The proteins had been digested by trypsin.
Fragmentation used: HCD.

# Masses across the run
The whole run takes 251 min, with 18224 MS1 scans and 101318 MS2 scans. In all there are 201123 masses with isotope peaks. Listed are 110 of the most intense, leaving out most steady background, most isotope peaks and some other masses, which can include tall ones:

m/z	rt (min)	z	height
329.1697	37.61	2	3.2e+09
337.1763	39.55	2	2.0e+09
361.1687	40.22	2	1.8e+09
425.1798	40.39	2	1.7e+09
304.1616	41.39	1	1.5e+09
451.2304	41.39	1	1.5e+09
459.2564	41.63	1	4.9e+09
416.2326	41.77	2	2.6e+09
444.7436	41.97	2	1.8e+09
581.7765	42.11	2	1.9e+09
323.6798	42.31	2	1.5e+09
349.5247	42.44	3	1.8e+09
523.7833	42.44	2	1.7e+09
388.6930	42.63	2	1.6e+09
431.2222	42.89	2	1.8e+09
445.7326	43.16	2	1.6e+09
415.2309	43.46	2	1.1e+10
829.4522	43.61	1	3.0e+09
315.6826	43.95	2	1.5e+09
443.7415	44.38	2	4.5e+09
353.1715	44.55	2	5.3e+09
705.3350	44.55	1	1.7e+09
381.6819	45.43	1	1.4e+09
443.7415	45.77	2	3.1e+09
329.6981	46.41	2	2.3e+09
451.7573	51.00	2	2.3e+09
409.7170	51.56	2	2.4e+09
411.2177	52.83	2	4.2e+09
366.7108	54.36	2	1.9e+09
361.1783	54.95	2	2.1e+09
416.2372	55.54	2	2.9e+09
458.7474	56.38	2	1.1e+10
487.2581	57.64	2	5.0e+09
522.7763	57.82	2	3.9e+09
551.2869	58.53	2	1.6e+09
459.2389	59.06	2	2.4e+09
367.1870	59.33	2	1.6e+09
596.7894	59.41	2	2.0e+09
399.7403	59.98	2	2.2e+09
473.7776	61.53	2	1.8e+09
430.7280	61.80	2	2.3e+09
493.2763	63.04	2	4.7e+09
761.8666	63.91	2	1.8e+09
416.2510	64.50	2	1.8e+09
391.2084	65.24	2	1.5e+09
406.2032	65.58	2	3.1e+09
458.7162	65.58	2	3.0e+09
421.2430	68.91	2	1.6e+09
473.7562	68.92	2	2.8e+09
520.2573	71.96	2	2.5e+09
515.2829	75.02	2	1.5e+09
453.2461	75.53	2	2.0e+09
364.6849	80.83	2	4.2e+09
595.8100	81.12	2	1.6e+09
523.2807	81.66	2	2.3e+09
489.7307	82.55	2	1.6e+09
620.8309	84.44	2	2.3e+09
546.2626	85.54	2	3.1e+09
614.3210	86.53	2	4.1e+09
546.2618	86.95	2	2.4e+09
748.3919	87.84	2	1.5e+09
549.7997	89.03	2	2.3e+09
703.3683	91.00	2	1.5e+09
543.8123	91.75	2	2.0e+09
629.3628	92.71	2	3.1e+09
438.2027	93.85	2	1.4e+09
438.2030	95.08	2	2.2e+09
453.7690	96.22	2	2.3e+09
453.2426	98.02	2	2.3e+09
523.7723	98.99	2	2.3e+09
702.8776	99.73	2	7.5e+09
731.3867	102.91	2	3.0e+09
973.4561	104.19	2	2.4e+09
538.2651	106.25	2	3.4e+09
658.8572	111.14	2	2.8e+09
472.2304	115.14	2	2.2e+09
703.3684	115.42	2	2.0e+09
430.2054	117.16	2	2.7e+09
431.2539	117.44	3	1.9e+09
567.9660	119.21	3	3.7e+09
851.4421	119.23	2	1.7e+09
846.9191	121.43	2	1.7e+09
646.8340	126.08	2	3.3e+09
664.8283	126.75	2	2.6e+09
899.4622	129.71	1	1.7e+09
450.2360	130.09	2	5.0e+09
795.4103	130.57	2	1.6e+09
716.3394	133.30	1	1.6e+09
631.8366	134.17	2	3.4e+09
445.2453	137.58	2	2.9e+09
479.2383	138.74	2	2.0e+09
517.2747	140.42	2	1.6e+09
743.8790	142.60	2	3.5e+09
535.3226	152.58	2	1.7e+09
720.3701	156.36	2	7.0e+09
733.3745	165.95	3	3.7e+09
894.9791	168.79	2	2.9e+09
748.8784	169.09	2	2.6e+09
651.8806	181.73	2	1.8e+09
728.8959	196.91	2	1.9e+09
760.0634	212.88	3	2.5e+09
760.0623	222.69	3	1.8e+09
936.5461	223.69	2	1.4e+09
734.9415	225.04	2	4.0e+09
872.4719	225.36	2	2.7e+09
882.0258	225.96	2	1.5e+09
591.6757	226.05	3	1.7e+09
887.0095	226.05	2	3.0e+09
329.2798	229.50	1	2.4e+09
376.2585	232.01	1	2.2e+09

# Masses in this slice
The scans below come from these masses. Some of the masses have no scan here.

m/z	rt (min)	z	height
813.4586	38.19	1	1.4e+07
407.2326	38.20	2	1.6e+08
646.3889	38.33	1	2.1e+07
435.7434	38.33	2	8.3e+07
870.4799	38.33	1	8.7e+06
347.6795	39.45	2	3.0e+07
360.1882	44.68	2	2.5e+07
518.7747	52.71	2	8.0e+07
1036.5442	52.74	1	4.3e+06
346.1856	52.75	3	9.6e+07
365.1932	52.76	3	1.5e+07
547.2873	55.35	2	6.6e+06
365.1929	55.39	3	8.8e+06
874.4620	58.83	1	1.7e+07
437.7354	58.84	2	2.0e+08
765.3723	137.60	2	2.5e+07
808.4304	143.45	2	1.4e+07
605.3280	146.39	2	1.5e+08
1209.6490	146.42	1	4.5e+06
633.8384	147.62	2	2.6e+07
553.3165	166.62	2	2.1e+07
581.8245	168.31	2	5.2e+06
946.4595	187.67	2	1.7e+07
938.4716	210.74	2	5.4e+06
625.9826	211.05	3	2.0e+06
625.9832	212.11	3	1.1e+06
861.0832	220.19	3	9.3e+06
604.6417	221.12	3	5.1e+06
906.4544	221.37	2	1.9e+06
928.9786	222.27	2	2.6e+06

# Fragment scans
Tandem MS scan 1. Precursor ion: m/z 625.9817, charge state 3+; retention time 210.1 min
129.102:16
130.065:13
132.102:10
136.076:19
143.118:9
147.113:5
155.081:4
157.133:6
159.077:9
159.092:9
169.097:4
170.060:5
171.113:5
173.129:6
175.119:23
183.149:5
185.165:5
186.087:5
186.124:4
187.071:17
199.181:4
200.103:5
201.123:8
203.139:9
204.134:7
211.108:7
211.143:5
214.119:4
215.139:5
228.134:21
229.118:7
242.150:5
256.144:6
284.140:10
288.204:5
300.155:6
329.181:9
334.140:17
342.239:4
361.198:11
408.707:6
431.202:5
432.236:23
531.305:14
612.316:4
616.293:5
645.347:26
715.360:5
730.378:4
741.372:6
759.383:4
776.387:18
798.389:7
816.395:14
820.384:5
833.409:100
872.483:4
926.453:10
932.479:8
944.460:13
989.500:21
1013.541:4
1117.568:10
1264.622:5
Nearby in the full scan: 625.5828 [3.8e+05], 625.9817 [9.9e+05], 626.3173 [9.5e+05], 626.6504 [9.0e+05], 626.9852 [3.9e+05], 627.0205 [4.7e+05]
Plausible peptides:
1. VQTPWFGAGVGMNVAWR, 99%
Fragment ions: 175.119 (y1); 361.198 (y2); 432.236 (y3); 531.305 (y4); 645.347 (y5); 776.387 (y6); 833.409 (y7); 932.479 (y8); 989.500 (y9); 1117.568 (y11); 1264.622 (y12); 228.134 (b2); 329.181 (b3); 612.316 (b5); 759.383 (b6); 816.395 (b7); 944.460 (b9); 211.108 (b2-17); 741.372 (b6-18); 798.389 (b7-18); 926.453 (b9-18); 143.118 (VA-28 internal); 171.113 (VA internal); 186.087 (GAG internal); 186.124 (NV-28 internal); 214.119 (NV internal); 256.144 (PW-28 internal); 284.140 (PW internal); 159.092 (imm W)

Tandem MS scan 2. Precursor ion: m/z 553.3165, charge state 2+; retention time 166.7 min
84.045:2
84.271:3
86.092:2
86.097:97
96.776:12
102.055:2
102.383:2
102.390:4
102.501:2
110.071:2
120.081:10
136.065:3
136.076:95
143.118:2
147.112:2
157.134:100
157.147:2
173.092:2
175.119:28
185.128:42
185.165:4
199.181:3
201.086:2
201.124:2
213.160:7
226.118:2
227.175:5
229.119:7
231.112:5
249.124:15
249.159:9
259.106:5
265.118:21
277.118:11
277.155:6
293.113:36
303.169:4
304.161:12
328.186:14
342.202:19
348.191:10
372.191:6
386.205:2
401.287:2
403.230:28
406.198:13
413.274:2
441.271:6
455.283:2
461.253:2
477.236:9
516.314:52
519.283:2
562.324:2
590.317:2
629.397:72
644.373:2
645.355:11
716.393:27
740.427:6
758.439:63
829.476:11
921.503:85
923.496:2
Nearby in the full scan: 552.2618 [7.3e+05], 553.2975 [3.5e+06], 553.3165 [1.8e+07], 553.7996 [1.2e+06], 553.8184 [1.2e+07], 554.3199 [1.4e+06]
Plausible peptides:
1. ALYELLVER, 99%
Fragment ions: 175.119 (y1); 304.161 (y2); 403.230 (y3); 516.314 (y4); 629.397 (y5); 758.439 (y6); 921.503 (y7); 461.253 (y7^2); 185.128 (b2); 348.191 (b3); 477.236 (b4); 590.317 (b5); 386.205 (y3-17); 740.427 (y6-18); 157.134 (a2); 562.324 (a5); 185.165 (LV-28 internal); 199.181 (LL-28 internal); 201.124 (VE-28 internal); 213.160 (LV internal); 227.175 (LL internal); 229.119 (VE internal); 249.159 (LY-28 internal); 265.118 (YE-28 internal); 277.155 (LY internal); 293.113 (YE internal); 342.202 (LVE internal); 406.198 (LYE internal); 455.283 (ELLV internal); 519.283 (LYEL internal); 84.045 (imm E-18); 86.097 (imm L/I); 102.055 (imm E); 136.076 (imm Y)

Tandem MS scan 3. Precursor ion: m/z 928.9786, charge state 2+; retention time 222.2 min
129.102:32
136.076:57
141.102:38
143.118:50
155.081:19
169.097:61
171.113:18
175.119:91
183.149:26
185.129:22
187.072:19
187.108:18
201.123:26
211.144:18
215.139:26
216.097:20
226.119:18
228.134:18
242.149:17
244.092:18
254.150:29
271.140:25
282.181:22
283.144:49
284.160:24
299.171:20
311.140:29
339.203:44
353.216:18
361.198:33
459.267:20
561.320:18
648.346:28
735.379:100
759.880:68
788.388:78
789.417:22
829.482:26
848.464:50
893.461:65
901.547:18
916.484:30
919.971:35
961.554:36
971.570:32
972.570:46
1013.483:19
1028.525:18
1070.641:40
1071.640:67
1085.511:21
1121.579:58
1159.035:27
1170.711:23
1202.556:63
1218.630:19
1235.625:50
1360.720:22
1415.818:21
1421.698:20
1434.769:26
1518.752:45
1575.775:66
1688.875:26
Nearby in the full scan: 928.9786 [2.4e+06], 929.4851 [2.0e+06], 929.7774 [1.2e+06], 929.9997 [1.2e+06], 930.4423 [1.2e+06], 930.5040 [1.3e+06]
Plausible peptides:
1. APIGPWNC[Carbamidomethyl]LISSTVWR, 99%
Fragment ions: 175.119 (y1); 361.198 (y2); 561.320 (y4); 648.346 (y5); 735.379 (y6); 848.464 (y7); 961.554 (y8); 1121.579 (y9); 1235.625 (y10); 1421.698 (y11); 1518.752 (y12); 759.880 (y12^2); 1575.775 (y13); 788.388 (y13^2); 893.461 (y15^2); 169.097 (b2); 282.181 (b3); 339.203 (b4); 141.102 (a2); 919.971 (precursor-18^2); 143.118 (IG-28 internal); 155.081 (GP internal); 171.113 (IG internal); 183.149 (PI-28 internal); 201.123 (IS internal); 211.144 (PI internal)

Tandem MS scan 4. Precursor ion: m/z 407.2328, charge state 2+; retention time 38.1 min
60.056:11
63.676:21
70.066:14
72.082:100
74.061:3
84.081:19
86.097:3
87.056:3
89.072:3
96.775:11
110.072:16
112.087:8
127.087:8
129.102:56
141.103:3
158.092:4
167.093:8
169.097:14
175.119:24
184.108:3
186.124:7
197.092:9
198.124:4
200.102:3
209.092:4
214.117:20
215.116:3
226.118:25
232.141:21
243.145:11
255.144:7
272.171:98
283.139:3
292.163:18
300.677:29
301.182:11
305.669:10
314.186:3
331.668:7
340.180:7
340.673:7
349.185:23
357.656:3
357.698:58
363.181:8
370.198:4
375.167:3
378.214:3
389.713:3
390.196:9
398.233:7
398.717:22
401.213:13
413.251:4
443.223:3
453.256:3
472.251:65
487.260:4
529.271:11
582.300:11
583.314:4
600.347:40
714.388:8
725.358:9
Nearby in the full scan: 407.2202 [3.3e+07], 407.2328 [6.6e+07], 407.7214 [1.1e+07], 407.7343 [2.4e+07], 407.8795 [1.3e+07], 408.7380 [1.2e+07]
Plausible peptides:
1. VNKAEPR, 99%
Fragment ions: 175.119 (y1); 272.171 (y2); 401.213 (y3); 472.251 (y4); 600.347 (y5); 300.677 (y5^2); 714.388 (y6); 357.698 (y6^2); 214.117 (b2); 413.251 (b4); 158.092 (y1-17); 255.144 (y2-17); 583.314 (y5-17); 292.163 (y5-17^2); 349.185 (y6-17^2); 197.092 (b2-17); 198.124 (b4-18^2); 186.124 (a2); 398.717 (precursor-17^2); 243.145 (NK internal); 443.223 (NKAE internal); 70.066 (imm P); 72.082 (imm V); 84.081 (imm K-17); 87.056 (imm N); 112.087 (imm R-17)

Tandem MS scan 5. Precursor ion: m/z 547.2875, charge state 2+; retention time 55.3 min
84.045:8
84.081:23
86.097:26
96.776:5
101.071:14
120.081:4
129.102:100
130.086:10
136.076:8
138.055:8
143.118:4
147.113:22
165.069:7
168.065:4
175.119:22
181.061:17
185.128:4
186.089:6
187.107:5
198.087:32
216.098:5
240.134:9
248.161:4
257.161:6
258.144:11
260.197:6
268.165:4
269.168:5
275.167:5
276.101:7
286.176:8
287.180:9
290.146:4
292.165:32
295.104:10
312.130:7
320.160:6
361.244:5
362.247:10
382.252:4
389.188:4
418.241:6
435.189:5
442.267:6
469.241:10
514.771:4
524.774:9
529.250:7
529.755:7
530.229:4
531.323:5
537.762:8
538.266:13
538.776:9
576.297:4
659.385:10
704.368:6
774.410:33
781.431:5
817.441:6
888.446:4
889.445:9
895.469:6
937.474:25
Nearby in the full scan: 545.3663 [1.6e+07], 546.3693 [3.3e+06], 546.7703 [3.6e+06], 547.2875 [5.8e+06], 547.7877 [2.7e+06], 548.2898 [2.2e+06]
Plausible peptides:
1. [Carbamidomethyl]-VYDQIKDR, 85%
Fragment ions: 175.119 (y1); 290.146 (y2); 418.241 (y3); 531.323 (y4); 659.385 (y5); 774.410 (y6); 937.474 (y7); 469.241 (y7^2); 320.160 (b2); 435.189 (b3); 257.161 (y4-18^2); 129.102 (a1); 292.165 (a2); 538.776 (precursor-17^2); 84.045 (imm Q-17); 84.081 (imm K-17); 86.097 (imm L/I); 101.071 (imm Q); 136.076 (imm Y)

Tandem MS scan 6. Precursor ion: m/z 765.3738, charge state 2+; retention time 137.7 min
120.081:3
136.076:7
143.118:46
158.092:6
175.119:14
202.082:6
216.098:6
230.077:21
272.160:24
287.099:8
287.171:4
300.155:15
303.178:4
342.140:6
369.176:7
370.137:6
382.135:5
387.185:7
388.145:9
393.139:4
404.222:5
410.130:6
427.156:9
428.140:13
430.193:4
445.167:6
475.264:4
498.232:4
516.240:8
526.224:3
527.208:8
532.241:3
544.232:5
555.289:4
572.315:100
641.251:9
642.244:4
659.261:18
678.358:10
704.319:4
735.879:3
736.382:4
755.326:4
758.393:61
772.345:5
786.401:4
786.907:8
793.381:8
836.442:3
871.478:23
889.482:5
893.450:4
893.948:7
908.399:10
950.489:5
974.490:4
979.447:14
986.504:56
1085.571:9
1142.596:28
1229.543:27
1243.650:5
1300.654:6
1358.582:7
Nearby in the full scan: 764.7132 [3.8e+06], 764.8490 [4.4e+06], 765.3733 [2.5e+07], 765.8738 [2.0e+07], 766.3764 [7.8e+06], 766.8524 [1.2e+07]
Plausible peptides:
1. [Carbamidomethyl]-GDGTGVDIWPATQR, 40%
2. GD[Carbamidomethyl]GTGVDIWPATQR, 25%
Same sequence; the site is what is uncertain.
Fragment ions (top candidate): 175.119 (y1); 303.178 (y2); 404.222 (y3); 475.264 (y4); 572.315 (y5); 758.393 (y6); 871.478 (y7); 986.504 (y8); 1085.571 (y9); 1142.596 (y10); 1243.650 (y11); 1300.654 (y12); 230.077 (b2); 287.099 (b3); 388.145 (b4); 445.167 (b5); 544.232 (b6); 659.261 (b7); 772.345 (b8); 158.092 (y1-17); 555.289 (y5-17); 370.137 (b4-18); 427.156 (b5-18); 526.224 (b6-18); 641.251 (b7-18); 202.082 (a2); 516.240 (a6); 216.098 (GTG internal)

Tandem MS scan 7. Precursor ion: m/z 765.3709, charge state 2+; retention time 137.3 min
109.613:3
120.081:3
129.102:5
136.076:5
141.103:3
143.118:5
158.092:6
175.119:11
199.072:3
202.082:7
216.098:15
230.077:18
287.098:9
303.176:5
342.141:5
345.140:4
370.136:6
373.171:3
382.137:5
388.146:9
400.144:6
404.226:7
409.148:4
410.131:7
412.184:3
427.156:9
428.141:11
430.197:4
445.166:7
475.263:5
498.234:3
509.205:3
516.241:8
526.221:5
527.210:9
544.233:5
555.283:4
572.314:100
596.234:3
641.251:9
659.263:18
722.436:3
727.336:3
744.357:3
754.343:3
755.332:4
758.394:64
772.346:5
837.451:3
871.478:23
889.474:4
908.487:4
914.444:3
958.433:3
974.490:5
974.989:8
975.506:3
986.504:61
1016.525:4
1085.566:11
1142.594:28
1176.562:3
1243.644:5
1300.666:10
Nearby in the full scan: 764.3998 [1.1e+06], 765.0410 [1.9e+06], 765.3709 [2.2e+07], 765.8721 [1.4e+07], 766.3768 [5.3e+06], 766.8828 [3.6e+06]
Plausible peptides:
1. [Carbamidomethyl]-GDGTGVDIWPATQR, 40%
2. GD[Carbamidomethyl]GTGVDIWPATQR, 25%
Same sequence; the site is what is uncertain.
Fragment ions (top candidate): 175.119 (y1); 303.176 (y2); 404.226 (y3); 475.263 (y4); 572.314 (y5); 758.394 (y6); 871.478 (y7); 986.504 (y8); 1085.566 (y9); 1142.594 (y10); 1243.644 (y11); 1300.666 (y12); 230.077 (b2); 287.098 (b3); 388.146 (b4); 445.166 (b5); 544.233 (b6); 659.263 (b7); 772.346 (b8); 958.433 (b9); 158.092 (y1-17); 555.283 (y5-17); 370.136 (b4-18); 427.156 (b5-18); 526.221 (b6-18); 641.251 (b7-18); 754.343 (b8-18); 202.082 (a2); 516.241 (a6); 744.357 (a8); 216.098 (GTG internal); 373.171 (TGVD internal)

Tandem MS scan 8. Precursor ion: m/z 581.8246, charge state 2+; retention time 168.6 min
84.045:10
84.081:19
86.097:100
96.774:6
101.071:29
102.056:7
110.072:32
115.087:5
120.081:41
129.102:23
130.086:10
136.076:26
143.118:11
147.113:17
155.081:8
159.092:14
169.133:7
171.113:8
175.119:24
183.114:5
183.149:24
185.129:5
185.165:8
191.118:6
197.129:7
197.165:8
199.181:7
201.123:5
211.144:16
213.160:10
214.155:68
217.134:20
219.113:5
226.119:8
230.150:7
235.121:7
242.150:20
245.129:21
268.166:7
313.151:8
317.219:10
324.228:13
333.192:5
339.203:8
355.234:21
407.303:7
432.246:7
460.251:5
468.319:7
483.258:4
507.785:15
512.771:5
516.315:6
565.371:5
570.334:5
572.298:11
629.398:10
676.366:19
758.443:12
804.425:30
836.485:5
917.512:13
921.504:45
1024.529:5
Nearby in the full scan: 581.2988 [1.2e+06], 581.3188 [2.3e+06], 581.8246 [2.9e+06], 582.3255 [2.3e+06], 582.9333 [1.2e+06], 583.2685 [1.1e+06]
Relative to scan 2, this peptide measures about 57.02 Da heavier. Shared peaks include scan 2's y1, y4, y5, y6 and y7. Shifted by that mass: scan 2's b2 to 242.150.
Plausible peptides:
1. [Carbamidomethyl]-ALYELLVER, 55%
Fragment ions: 175.119 (y1); 516.315 (y4); 629.398 (y5); 758.443 (y6); 921.504 (y7); 242.150 (b2); 101.071 (a1); 214.155 (a2); 84.045 (imm E-18); 86.097 (imm L/I); 102.056 (imm E); 136.076 (imm Y)

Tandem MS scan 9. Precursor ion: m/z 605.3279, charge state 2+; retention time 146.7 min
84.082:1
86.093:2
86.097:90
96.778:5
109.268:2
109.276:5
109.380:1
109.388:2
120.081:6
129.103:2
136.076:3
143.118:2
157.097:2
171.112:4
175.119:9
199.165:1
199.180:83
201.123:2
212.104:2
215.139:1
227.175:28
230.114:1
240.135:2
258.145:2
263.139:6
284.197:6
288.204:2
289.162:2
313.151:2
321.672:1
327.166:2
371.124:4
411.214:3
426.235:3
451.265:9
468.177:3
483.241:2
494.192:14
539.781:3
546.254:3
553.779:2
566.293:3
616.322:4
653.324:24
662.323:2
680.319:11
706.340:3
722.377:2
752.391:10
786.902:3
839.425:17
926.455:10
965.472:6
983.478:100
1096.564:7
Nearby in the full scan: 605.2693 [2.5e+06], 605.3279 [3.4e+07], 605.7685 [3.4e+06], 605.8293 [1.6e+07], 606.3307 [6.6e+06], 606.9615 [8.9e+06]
Plausible peptides:
1. LLGSSVSDYIR, 99%
Fragment ions: 175.119 (y1); 288.204 (y2); 451.265 (y3); 566.293 (y4); 653.324 (y5); 327.166 (y5^2); 752.391 (y6); 839.425 (y7); 926.455 (y8); 983.478 (y9); 1096.564 (y10); 227.175 (b2); 284.197 (b3); 411.214 (y7-18^2); 965.472 (y9-18); 483.241 (y9-18^2); 539.781 (y10-18^2); 199.180 (a2); 143.118 (LG-28 internal); 171.112 (LG internal); 240.135 (LGS-18 internal); 258.145 (LGS internal); 86.097 (imm L/I); 136.076 (imm Y)

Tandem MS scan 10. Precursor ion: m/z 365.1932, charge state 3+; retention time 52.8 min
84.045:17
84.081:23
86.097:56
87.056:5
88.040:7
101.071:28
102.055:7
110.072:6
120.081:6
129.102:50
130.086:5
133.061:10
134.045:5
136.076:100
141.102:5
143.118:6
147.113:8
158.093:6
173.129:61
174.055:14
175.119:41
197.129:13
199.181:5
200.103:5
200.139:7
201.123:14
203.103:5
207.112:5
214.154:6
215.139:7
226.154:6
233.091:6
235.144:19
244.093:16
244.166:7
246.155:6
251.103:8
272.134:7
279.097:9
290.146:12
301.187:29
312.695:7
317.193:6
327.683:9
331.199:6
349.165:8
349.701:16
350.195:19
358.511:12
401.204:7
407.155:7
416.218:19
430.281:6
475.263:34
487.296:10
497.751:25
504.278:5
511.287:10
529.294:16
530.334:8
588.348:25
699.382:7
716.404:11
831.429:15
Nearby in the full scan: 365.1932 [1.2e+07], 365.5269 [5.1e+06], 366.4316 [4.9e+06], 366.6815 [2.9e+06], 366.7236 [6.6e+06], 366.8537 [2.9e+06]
Plausible peptides:
1. VYDQIK[Carbamidomethyl]DR, 75%
Fragment ions: 175.119 (y1); 290.146 (y2); 475.263 (y3); 588.348 (y4); 716.404 (y5); 831.429 (y6); 416.218 (y6^2); 497.751 (y7^2); 158.093 (y1-17); 272.134 (y2-18); 699.382 (y5-17); 349.701 (y5-18^2); 350.195 (y5-17^2); 235.144 (a2); 244.093 (DQ internal); 251.103 (YD-28 internal); 279.097 (YD internal); 407.155 (YDQ internal); 84.045 (imm Q-17); 86.097 (imm L/I); 88.040 (imm D); 101.071 (imm Q); 136.076 (imm Y)

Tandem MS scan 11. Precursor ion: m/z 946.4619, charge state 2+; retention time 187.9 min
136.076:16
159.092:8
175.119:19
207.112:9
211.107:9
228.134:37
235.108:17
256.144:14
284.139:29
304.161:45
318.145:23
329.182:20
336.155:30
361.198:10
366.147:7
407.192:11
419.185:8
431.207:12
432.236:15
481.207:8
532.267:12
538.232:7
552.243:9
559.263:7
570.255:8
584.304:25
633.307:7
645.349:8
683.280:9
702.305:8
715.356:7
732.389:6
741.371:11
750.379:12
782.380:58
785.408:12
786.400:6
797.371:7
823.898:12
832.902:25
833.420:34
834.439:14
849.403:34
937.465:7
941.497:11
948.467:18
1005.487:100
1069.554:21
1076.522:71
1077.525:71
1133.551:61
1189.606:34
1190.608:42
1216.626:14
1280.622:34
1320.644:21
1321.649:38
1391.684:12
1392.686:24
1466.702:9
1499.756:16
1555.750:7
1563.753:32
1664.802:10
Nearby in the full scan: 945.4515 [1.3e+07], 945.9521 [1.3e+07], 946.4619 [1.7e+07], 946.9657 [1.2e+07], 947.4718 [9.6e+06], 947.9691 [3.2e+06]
Against scan 1, this peptide measures about 15.99 Da heavier. Shared peaks include scan 1's b2, b3, y1, y2, y3 and y5. Moved by the same mass: that scan's y7 to 849.403, y8 to 948.467, y9 to 1005.487, y11 to 1133.551, y12 to 1280.622.
Plausible peptides:
1. VQTPWFGAGVGM[Oxidation]NVAWR, 90%
Fragment ions: 175.119 (y1); 361.198 (y2); 432.236 (y3); 645.349 (y5); 849.403 (y7); 948.467 (y8); 1005.487 (y9); 1076.522 (y10); 1133.551 (y11); 1280.622 (y12); 1466.702 (y13); 1563.753 (y14); 782.380 (y14^2); 1664.802 (y15); 832.902 (y15^2); 228.134 (b2); 329.182 (b3); 785.408 (y7-64); 941.497 (y9-64); 1069.554 (y11-64); 1216.626 (y12-64); 1499.756 (y14-64); 750.379 (y14-64^2); 823.898 (y15-18^2); 211.107 (b2-17); 741.371 (b6-18); 937.465 (precursor-18^2); 256.144 (PW-28 internal); 284.139 (PW internal); 431.207 (PWF internal); 559.263 (PWFGA internal); 159.092 (imm W); 1077.525 (y10+i)
Further peaks fit a co-eluting peptide: YATYAMLAGDTSILDER, charge 2, m/z 945.45; its peaks: 235.108 (b2); 304.161 (y2); 336.155 (b3); 419.185 (y3); 570.255 (b5); 732.389 (y6); 1189.606 (y11); 1320.644 (y12); 1391.684 (y13)

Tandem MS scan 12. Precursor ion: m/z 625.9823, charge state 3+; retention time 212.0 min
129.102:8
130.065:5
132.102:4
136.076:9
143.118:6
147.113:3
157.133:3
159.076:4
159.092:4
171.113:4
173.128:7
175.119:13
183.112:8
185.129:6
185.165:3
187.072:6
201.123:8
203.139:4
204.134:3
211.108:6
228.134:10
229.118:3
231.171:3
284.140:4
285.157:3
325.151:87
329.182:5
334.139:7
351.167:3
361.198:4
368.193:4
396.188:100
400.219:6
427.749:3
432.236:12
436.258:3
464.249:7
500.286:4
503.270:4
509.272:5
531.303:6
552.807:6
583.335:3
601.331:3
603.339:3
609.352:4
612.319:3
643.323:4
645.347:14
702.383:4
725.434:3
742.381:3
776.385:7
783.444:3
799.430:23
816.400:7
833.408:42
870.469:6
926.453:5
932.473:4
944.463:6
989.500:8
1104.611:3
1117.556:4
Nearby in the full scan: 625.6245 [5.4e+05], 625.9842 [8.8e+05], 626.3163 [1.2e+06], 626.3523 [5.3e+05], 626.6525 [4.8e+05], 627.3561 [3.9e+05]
The same precursor as scan 1, but 2 min later. Shared peaks include scan 1's y3, y4, y5, y6, y7, y8, y9 and y11.
Plausible peptides:
1. VQTPWFGAGVGMNVAWR, 99%
Fragment ions: 175.119 (y1); 361.198 (y2); 432.236 (y3); 531.303 (y4); 645.347 (y5); 776.385 (y6); 833.408 (y7); 932.473 (y8); 989.500 (y9); 1117.556 (y11); 228.134 (b2); 329.182 (b3); 612.319 (b5); 816.400 (b7); 944.463 (b9); 211.108 (b2-17); 926.453 (b9-18); 285.157 (NVA internal); 159.092 (imm W)

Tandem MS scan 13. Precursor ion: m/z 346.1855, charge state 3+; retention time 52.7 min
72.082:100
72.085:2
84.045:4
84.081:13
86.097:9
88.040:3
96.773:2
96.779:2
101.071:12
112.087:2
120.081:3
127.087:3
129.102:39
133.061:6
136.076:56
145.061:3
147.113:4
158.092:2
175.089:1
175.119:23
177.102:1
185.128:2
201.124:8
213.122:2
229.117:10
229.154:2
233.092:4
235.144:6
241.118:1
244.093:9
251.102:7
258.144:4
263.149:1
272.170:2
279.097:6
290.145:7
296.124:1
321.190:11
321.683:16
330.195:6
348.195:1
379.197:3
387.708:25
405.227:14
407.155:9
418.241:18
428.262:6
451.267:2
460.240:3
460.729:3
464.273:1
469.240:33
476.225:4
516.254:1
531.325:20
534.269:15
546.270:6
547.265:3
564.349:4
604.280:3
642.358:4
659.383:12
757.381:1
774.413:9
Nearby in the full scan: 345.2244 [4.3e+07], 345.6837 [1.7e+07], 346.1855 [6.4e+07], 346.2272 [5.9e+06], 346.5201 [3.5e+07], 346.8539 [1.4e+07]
Compared with scan 5, the neutral mass is about 57.03 Da lighter. Shared peaks include scan 5's y1, y2, y3, y4, y5, y6 and y7^2.
Plausible peptides:
1. VYDQIKDR, 99%
Fragment ions: 175.119 (y1); 290.145 (y2); 418.241 (y3); 531.325 (y4); 659.383 (y5); 330.195 (y5^2); 774.413 (y6); 387.708 (y6^2); 469.240 (y7^2); 158.092 (y1-17); 642.358 (y5-17); 321.190 (y5-18^2); 321.683 (y5-17^2); 757.381 (y6-17); 379.197 (y6-17^2); 460.240 (y7-18^2); 460.729 (y7-17^2); 235.144 (a2); 244.093 (DQ internal); 251.102 (YD-28 internal); 279.097 (YD internal); 407.155 (YDQ internal); 72.082 (imm V); 84.045 (imm Q-17); 84.081 (imm K-17); 86.097 (imm L/I); 88.040 (imm D); 101.071 (imm Q); 112.087 (imm R-17); 136.076 (imm Y)

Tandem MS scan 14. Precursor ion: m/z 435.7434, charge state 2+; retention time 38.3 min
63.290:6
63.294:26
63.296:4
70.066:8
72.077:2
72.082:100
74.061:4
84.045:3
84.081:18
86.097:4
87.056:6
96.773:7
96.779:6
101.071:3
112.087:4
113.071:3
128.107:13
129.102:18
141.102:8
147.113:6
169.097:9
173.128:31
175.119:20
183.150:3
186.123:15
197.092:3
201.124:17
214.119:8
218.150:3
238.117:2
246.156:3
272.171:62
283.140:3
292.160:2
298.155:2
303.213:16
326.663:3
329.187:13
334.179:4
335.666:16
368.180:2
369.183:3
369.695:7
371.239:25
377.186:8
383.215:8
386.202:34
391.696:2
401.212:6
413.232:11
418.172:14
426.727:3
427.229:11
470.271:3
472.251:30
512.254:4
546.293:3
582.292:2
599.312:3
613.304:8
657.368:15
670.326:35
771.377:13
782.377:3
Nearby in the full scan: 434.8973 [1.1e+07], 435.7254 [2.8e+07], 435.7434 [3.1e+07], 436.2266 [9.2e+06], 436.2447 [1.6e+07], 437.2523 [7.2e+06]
Compared with scan 4, this peptide measures about 57.02 Da heavier. Recurring here: scan 4's b2, y1, y2, y3 and y4. Moved by the same mass, divided by the ion's charge: scan 4's b4 to 470.271, y5 to 657.368, y5^2 to 329.187.
Plausible peptides:
1. VNK[Carbamidomethyl]AEPR, 90%
Fragment ions: 175.119 (y1); 272.171 (y2); 401.212 (y3); 472.251 (y4); 657.368 (y5); 329.187 (y5^2); 214.119 (b2); 470.271 (b4); 599.312 (b5); 197.092 (b2-17); 582.292 (b5-17); 186.123 (a2); 371.239 (a3); 427.229 (precursor-17^2); 386.202 (K[Carbamidomethyl]AE internal); 70.066 (imm P); 72.082 (imm V); 84.045 (imm E-18); 87.056 (imm N); 112.087 (imm R-17)

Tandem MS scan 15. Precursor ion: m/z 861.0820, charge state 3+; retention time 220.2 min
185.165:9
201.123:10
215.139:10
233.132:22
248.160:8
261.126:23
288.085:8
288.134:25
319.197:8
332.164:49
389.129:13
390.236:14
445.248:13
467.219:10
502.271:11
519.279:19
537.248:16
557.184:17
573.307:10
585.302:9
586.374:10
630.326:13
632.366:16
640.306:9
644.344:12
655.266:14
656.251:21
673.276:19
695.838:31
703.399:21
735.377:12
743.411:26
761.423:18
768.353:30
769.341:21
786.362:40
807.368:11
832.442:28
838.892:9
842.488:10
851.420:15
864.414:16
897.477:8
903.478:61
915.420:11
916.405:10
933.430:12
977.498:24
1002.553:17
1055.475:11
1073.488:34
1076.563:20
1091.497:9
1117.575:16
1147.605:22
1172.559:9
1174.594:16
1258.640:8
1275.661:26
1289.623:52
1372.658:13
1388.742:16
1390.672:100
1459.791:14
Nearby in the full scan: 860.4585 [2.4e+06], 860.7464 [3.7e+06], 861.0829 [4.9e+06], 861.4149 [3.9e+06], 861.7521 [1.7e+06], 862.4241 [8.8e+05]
Plausible peptides:
1. QTGGDDVLFGTVTN[Deamidated]GDVAEAIEAATK via the M+1 peak, 90%
Fragment ions: 248.160 (y2); 319.197 (y3); 390.236 (y4); 519.279 (y5); 632.366 (y6); 703.399 (y7); 832.442 (y8); 903.478 (y9); 1002.553 (y10); 1117.575 (y11); 1174.594 (y12); 1289.623 (y13); 1390.672 (y14); 695.838 (y14^2); 673.276 (b7); 786.362 (b8); 933.430 (b9); 1091.497 (b11); 1372.658 (y14-18); 557.184 (b6-17); 655.266 (b7-18); 656.251 (b7-17); 768.353 (b8-18); 769.341 (b8-17); 915.420 (b9-18); 916.405 (b9-17); 1073.488 (b11-18); 1172.559 (b12-18); 201.123 (TV internal); 288.085 (GDD internal); 389.129 (TN[Deamidated]GD internal)

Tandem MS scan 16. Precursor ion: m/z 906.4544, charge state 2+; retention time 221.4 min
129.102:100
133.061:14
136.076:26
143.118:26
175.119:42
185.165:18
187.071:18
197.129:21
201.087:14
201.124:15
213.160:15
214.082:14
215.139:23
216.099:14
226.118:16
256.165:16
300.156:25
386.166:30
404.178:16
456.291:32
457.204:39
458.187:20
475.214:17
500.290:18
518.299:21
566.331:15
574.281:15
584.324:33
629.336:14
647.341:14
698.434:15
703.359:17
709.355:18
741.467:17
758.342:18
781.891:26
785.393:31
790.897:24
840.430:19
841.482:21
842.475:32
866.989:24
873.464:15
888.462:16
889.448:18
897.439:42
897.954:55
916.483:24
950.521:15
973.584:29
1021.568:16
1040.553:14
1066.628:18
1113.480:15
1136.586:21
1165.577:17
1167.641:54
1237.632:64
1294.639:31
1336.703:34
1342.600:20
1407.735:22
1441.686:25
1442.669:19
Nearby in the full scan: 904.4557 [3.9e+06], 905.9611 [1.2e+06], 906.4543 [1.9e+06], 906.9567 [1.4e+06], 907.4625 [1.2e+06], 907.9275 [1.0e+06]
Plausible peptides: no reliable match

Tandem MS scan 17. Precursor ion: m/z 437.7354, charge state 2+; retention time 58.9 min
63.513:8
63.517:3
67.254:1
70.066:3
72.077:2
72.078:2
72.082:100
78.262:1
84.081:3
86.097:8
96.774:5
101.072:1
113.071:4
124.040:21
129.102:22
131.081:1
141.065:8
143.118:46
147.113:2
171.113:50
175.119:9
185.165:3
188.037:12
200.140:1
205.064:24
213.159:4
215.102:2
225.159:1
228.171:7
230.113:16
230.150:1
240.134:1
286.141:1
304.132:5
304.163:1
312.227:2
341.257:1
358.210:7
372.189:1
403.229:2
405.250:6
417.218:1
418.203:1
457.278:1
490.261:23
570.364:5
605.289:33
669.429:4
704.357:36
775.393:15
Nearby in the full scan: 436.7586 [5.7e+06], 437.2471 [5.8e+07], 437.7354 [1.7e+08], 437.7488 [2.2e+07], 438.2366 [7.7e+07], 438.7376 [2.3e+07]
Plausible peptides:
1. VAVDSVER, 99%
Fragment ions: 175.119 (y1); 304.163 (y2); 403.229 (y3); 490.261 (y4); 605.289 (y5); 704.357 (y6); 775.393 (y7); 171.113 (b2); 143.118 (a2); 215.102 (VD internal); 286.141 (AVD internal); 72.082 (imm V)

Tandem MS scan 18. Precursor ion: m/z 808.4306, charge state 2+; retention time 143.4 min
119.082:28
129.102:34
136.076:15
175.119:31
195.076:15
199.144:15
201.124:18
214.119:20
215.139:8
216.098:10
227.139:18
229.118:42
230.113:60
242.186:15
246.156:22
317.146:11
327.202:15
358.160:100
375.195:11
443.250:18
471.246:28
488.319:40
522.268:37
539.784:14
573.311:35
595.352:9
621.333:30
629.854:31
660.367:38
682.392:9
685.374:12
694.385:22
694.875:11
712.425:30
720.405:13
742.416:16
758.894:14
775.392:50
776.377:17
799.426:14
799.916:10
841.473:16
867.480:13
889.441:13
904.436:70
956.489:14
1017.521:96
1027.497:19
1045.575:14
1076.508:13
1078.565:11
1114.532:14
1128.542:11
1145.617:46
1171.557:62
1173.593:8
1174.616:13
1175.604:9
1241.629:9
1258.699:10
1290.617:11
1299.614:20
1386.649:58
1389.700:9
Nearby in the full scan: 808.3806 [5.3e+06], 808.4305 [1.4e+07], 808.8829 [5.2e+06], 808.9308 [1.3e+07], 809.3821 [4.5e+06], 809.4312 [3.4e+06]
Plausible peptides:
1. VEEIKLEN[Deamidated]GDISLR, 99%
Fragment ions: 175.119 (y1); 488.319 (y4); 660.367 (y6); 775.392 (y7); 904.436 (y8); 1017.521 (y9); 1145.617 (y10); 573.311 (y10^2); 1258.699 (y11); 629.854 (y11^2); 758.894 (y13^2); 229.118 (b2); 358.160 (b3); 471.246 (b4); 712.425 (b6); 841.473 (b7); 956.489 (b8); 1128.542 (b10); 1241.629 (b11); 685.374 (y12-18^2); 201.124 (a2); 443.250 (a4); 799.426 (precursor-18^2); 799.916 (precursor-17^2); 242.186 (IK internal)

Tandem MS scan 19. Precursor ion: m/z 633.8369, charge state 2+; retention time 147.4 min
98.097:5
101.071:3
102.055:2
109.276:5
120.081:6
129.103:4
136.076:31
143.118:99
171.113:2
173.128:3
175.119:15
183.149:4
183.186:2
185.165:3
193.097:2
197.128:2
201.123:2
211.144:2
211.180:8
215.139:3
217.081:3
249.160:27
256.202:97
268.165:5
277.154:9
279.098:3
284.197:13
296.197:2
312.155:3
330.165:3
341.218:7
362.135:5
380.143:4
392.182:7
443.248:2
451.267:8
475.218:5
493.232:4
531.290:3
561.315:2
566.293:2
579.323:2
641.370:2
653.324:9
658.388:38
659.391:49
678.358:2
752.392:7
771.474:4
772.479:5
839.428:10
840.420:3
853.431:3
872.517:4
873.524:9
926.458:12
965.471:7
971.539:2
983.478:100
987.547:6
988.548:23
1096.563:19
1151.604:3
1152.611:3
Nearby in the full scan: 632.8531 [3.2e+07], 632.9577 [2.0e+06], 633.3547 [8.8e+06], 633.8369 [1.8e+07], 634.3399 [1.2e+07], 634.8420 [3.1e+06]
Compared with scan 9, the neutral mass is about 57.02 Da heavier. Recurring here: that scan's y3, y4, y5, y6, y7, y8, y9 and y10. Moved by the same mass: that scan's b2 to 284.197, b3 to 341.218.
Plausible peptides:
1. [Carbamidomethyl]-LLGSSVSDYIR, 80%
Fragment ions: 175.119 (y1); 451.267 (y3); 566.293 (y4); 653.324 (y5); 752.392 (y6); 839.428 (y7); 926.458 (y8); 983.478 (y9); 1096.563 (y10); 171.113 (b1); 284.197 (b2); 341.218 (b3); 965.471 (y9-18); 143.118 (a1); 256.202 (a2); 249.160 (YI-28 internal); 277.154 (YI internal); 279.098 (DY internal); 392.182 (DYI internal); 136.076 (imm Y)

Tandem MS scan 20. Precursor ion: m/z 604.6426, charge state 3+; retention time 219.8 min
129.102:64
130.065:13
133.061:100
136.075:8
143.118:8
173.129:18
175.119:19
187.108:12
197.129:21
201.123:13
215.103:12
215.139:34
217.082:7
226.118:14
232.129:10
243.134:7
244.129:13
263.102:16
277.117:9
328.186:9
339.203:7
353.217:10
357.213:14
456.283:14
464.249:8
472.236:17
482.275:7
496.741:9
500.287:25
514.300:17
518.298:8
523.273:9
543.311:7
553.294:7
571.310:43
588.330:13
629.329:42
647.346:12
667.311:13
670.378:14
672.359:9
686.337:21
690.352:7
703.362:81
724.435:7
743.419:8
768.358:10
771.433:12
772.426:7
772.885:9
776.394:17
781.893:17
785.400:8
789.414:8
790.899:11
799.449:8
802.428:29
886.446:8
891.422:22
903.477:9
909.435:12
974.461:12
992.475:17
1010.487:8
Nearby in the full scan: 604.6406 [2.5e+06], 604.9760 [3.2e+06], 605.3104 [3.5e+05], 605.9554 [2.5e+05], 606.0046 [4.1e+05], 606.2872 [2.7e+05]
Plausible peptides: no reliable match

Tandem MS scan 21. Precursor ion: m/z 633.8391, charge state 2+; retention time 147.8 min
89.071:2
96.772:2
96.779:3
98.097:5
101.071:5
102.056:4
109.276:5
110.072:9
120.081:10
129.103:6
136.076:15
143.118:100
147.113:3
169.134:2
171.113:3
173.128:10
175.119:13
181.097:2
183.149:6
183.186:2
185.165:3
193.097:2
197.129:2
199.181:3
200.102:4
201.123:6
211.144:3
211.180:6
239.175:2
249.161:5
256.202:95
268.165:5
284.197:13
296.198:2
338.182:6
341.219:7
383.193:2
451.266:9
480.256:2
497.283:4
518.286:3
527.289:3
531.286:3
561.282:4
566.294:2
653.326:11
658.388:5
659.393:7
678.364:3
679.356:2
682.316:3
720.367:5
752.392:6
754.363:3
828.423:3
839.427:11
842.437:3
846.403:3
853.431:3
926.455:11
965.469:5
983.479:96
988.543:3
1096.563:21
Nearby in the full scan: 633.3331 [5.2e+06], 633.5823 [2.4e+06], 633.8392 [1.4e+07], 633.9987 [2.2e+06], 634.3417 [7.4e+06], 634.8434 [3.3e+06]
Against scan 9, the neutral mass is about 57.02 Da heavier. Shared peaks include scan 9's y3, y4, y5, y6, y7, y8, y9 and y10. Moved by the same mass: that scan's b2 to 284.197, b3 to 341.219.
Plausible peptides:
1. [Carbamidomethyl]-LLGSSVSDYIR, 80%
Fragment ions: 175.119 (y1); 451.266 (y3); 566.294 (y4); 653.326 (y5); 752.392 (y6); 839.427 (y7); 926.455 (y8); 983.479 (y9); 1096.563 (y10); 171.113 (b1); 284.197 (b2); 341.219 (b3); 965.469 (y9-18); 143.118 (a1); 256.202 (a2); 136.076 (imm Y)

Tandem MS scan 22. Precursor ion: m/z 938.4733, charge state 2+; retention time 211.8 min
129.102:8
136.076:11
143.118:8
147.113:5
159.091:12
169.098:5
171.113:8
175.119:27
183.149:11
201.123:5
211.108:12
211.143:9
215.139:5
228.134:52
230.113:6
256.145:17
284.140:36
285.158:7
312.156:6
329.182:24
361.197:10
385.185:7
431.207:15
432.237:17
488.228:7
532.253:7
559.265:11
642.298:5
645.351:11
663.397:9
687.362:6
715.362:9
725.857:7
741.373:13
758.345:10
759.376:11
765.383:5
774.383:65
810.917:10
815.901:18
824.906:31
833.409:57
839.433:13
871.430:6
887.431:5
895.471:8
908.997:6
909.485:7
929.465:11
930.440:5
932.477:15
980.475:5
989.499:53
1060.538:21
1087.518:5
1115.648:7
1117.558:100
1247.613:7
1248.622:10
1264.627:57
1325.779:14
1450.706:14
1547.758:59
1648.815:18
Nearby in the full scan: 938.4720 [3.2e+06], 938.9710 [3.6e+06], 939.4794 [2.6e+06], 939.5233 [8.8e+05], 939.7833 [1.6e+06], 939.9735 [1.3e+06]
Same neutral mass as scan 12, in a different charge state and at about the same time. Recurring here: that scan's y1, y2, y3, y5, y7, y8, y9 and y11.
Plausible peptides:
1. VQTPWFGAGVGMNVAWR, 99%
Fragment ions: 175.119 (y1); 361.197 (y2); 432.237 (y3); 645.351 (y5); 833.409 (y7); 932.477 (y8); 989.499 (y9); 1060.538 (y10); 1117.558 (y11); 1264.627 (y12); 1450.706 (y13); 725.857 (y13^2); 1547.758 (y14); 774.383 (y14^2); 1648.815 (y15); 824.906 (y15^2); 228.134 (b2); 329.182 (b3); 759.376 (b6); 815.901 (y15-18^2); 211.108 (b2-17); 312.156 (b3-17); 741.373 (b6-18); 929.465 (precursor-18^2); 143.118 (VA-28 internal); 171.113 (VA internal); 230.113 (QT internal); 256.145 (PW-28 internal); 284.140 (PW internal); 285.158 (NVA internal); 385.185 (TPW internal); 431.207 (PWF internal); 488.228 (PWFG internal); 532.253 (TPWF internal); 559.265 (PWFGA internal); 159.091 (imm W)

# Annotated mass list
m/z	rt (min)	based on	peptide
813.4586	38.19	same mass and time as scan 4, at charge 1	VNKAEPR
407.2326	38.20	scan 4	VNKAEPR
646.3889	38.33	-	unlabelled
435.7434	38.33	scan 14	VNK[Carbamidomethyl]AEPR
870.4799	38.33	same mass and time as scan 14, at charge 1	VNK[Carbamidomethyl]AEPR
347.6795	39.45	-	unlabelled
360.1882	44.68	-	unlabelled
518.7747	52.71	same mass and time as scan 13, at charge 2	VYDQIKDR
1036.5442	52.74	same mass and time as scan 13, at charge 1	VYDQIKDR
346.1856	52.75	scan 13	VYDQIKDR
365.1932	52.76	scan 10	VYDQIK[Carbamidomethyl]DR (uncertain)
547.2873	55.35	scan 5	[Carbamidomethyl]-VYDQIKDR
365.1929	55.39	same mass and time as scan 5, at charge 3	[Carbamidomethyl]-VYDQIKDR
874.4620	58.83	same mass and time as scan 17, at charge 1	VAVDSVER
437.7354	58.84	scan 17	VAVDSVER
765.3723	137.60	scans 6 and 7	[Carbamidomethyl]-GDGTGVDIWPATQR (only a guess)
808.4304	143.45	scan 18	VEEIKLEN[Deamidated]GDISLR
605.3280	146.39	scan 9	LLGSSVSDYIR
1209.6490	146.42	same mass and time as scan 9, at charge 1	LLGSSVSDYIR
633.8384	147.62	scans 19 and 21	[Carbamidomethyl]-LLGSSVSDYIR (uncertain)
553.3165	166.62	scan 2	ALYELLVER
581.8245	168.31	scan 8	[Carbamidomethyl]-ALYELLVER (uncertain)
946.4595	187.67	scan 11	VQTPWFGAGVGM[Oxidation]NVAWR
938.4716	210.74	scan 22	VQTPWFGAGVGMNVAWR
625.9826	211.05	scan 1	VQTPWFGAGVGMNVAWR
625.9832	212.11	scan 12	VQTPWFGAGVGMNVAWR
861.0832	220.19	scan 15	QTGGDDVLFGTVTN[Deamidated]GDVAEAIEAATK via the M+1 peak
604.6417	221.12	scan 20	unlabelled
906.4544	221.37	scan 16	unlabelled
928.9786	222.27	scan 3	APIGPWNC[Carbamidomethyl]LISSTVWR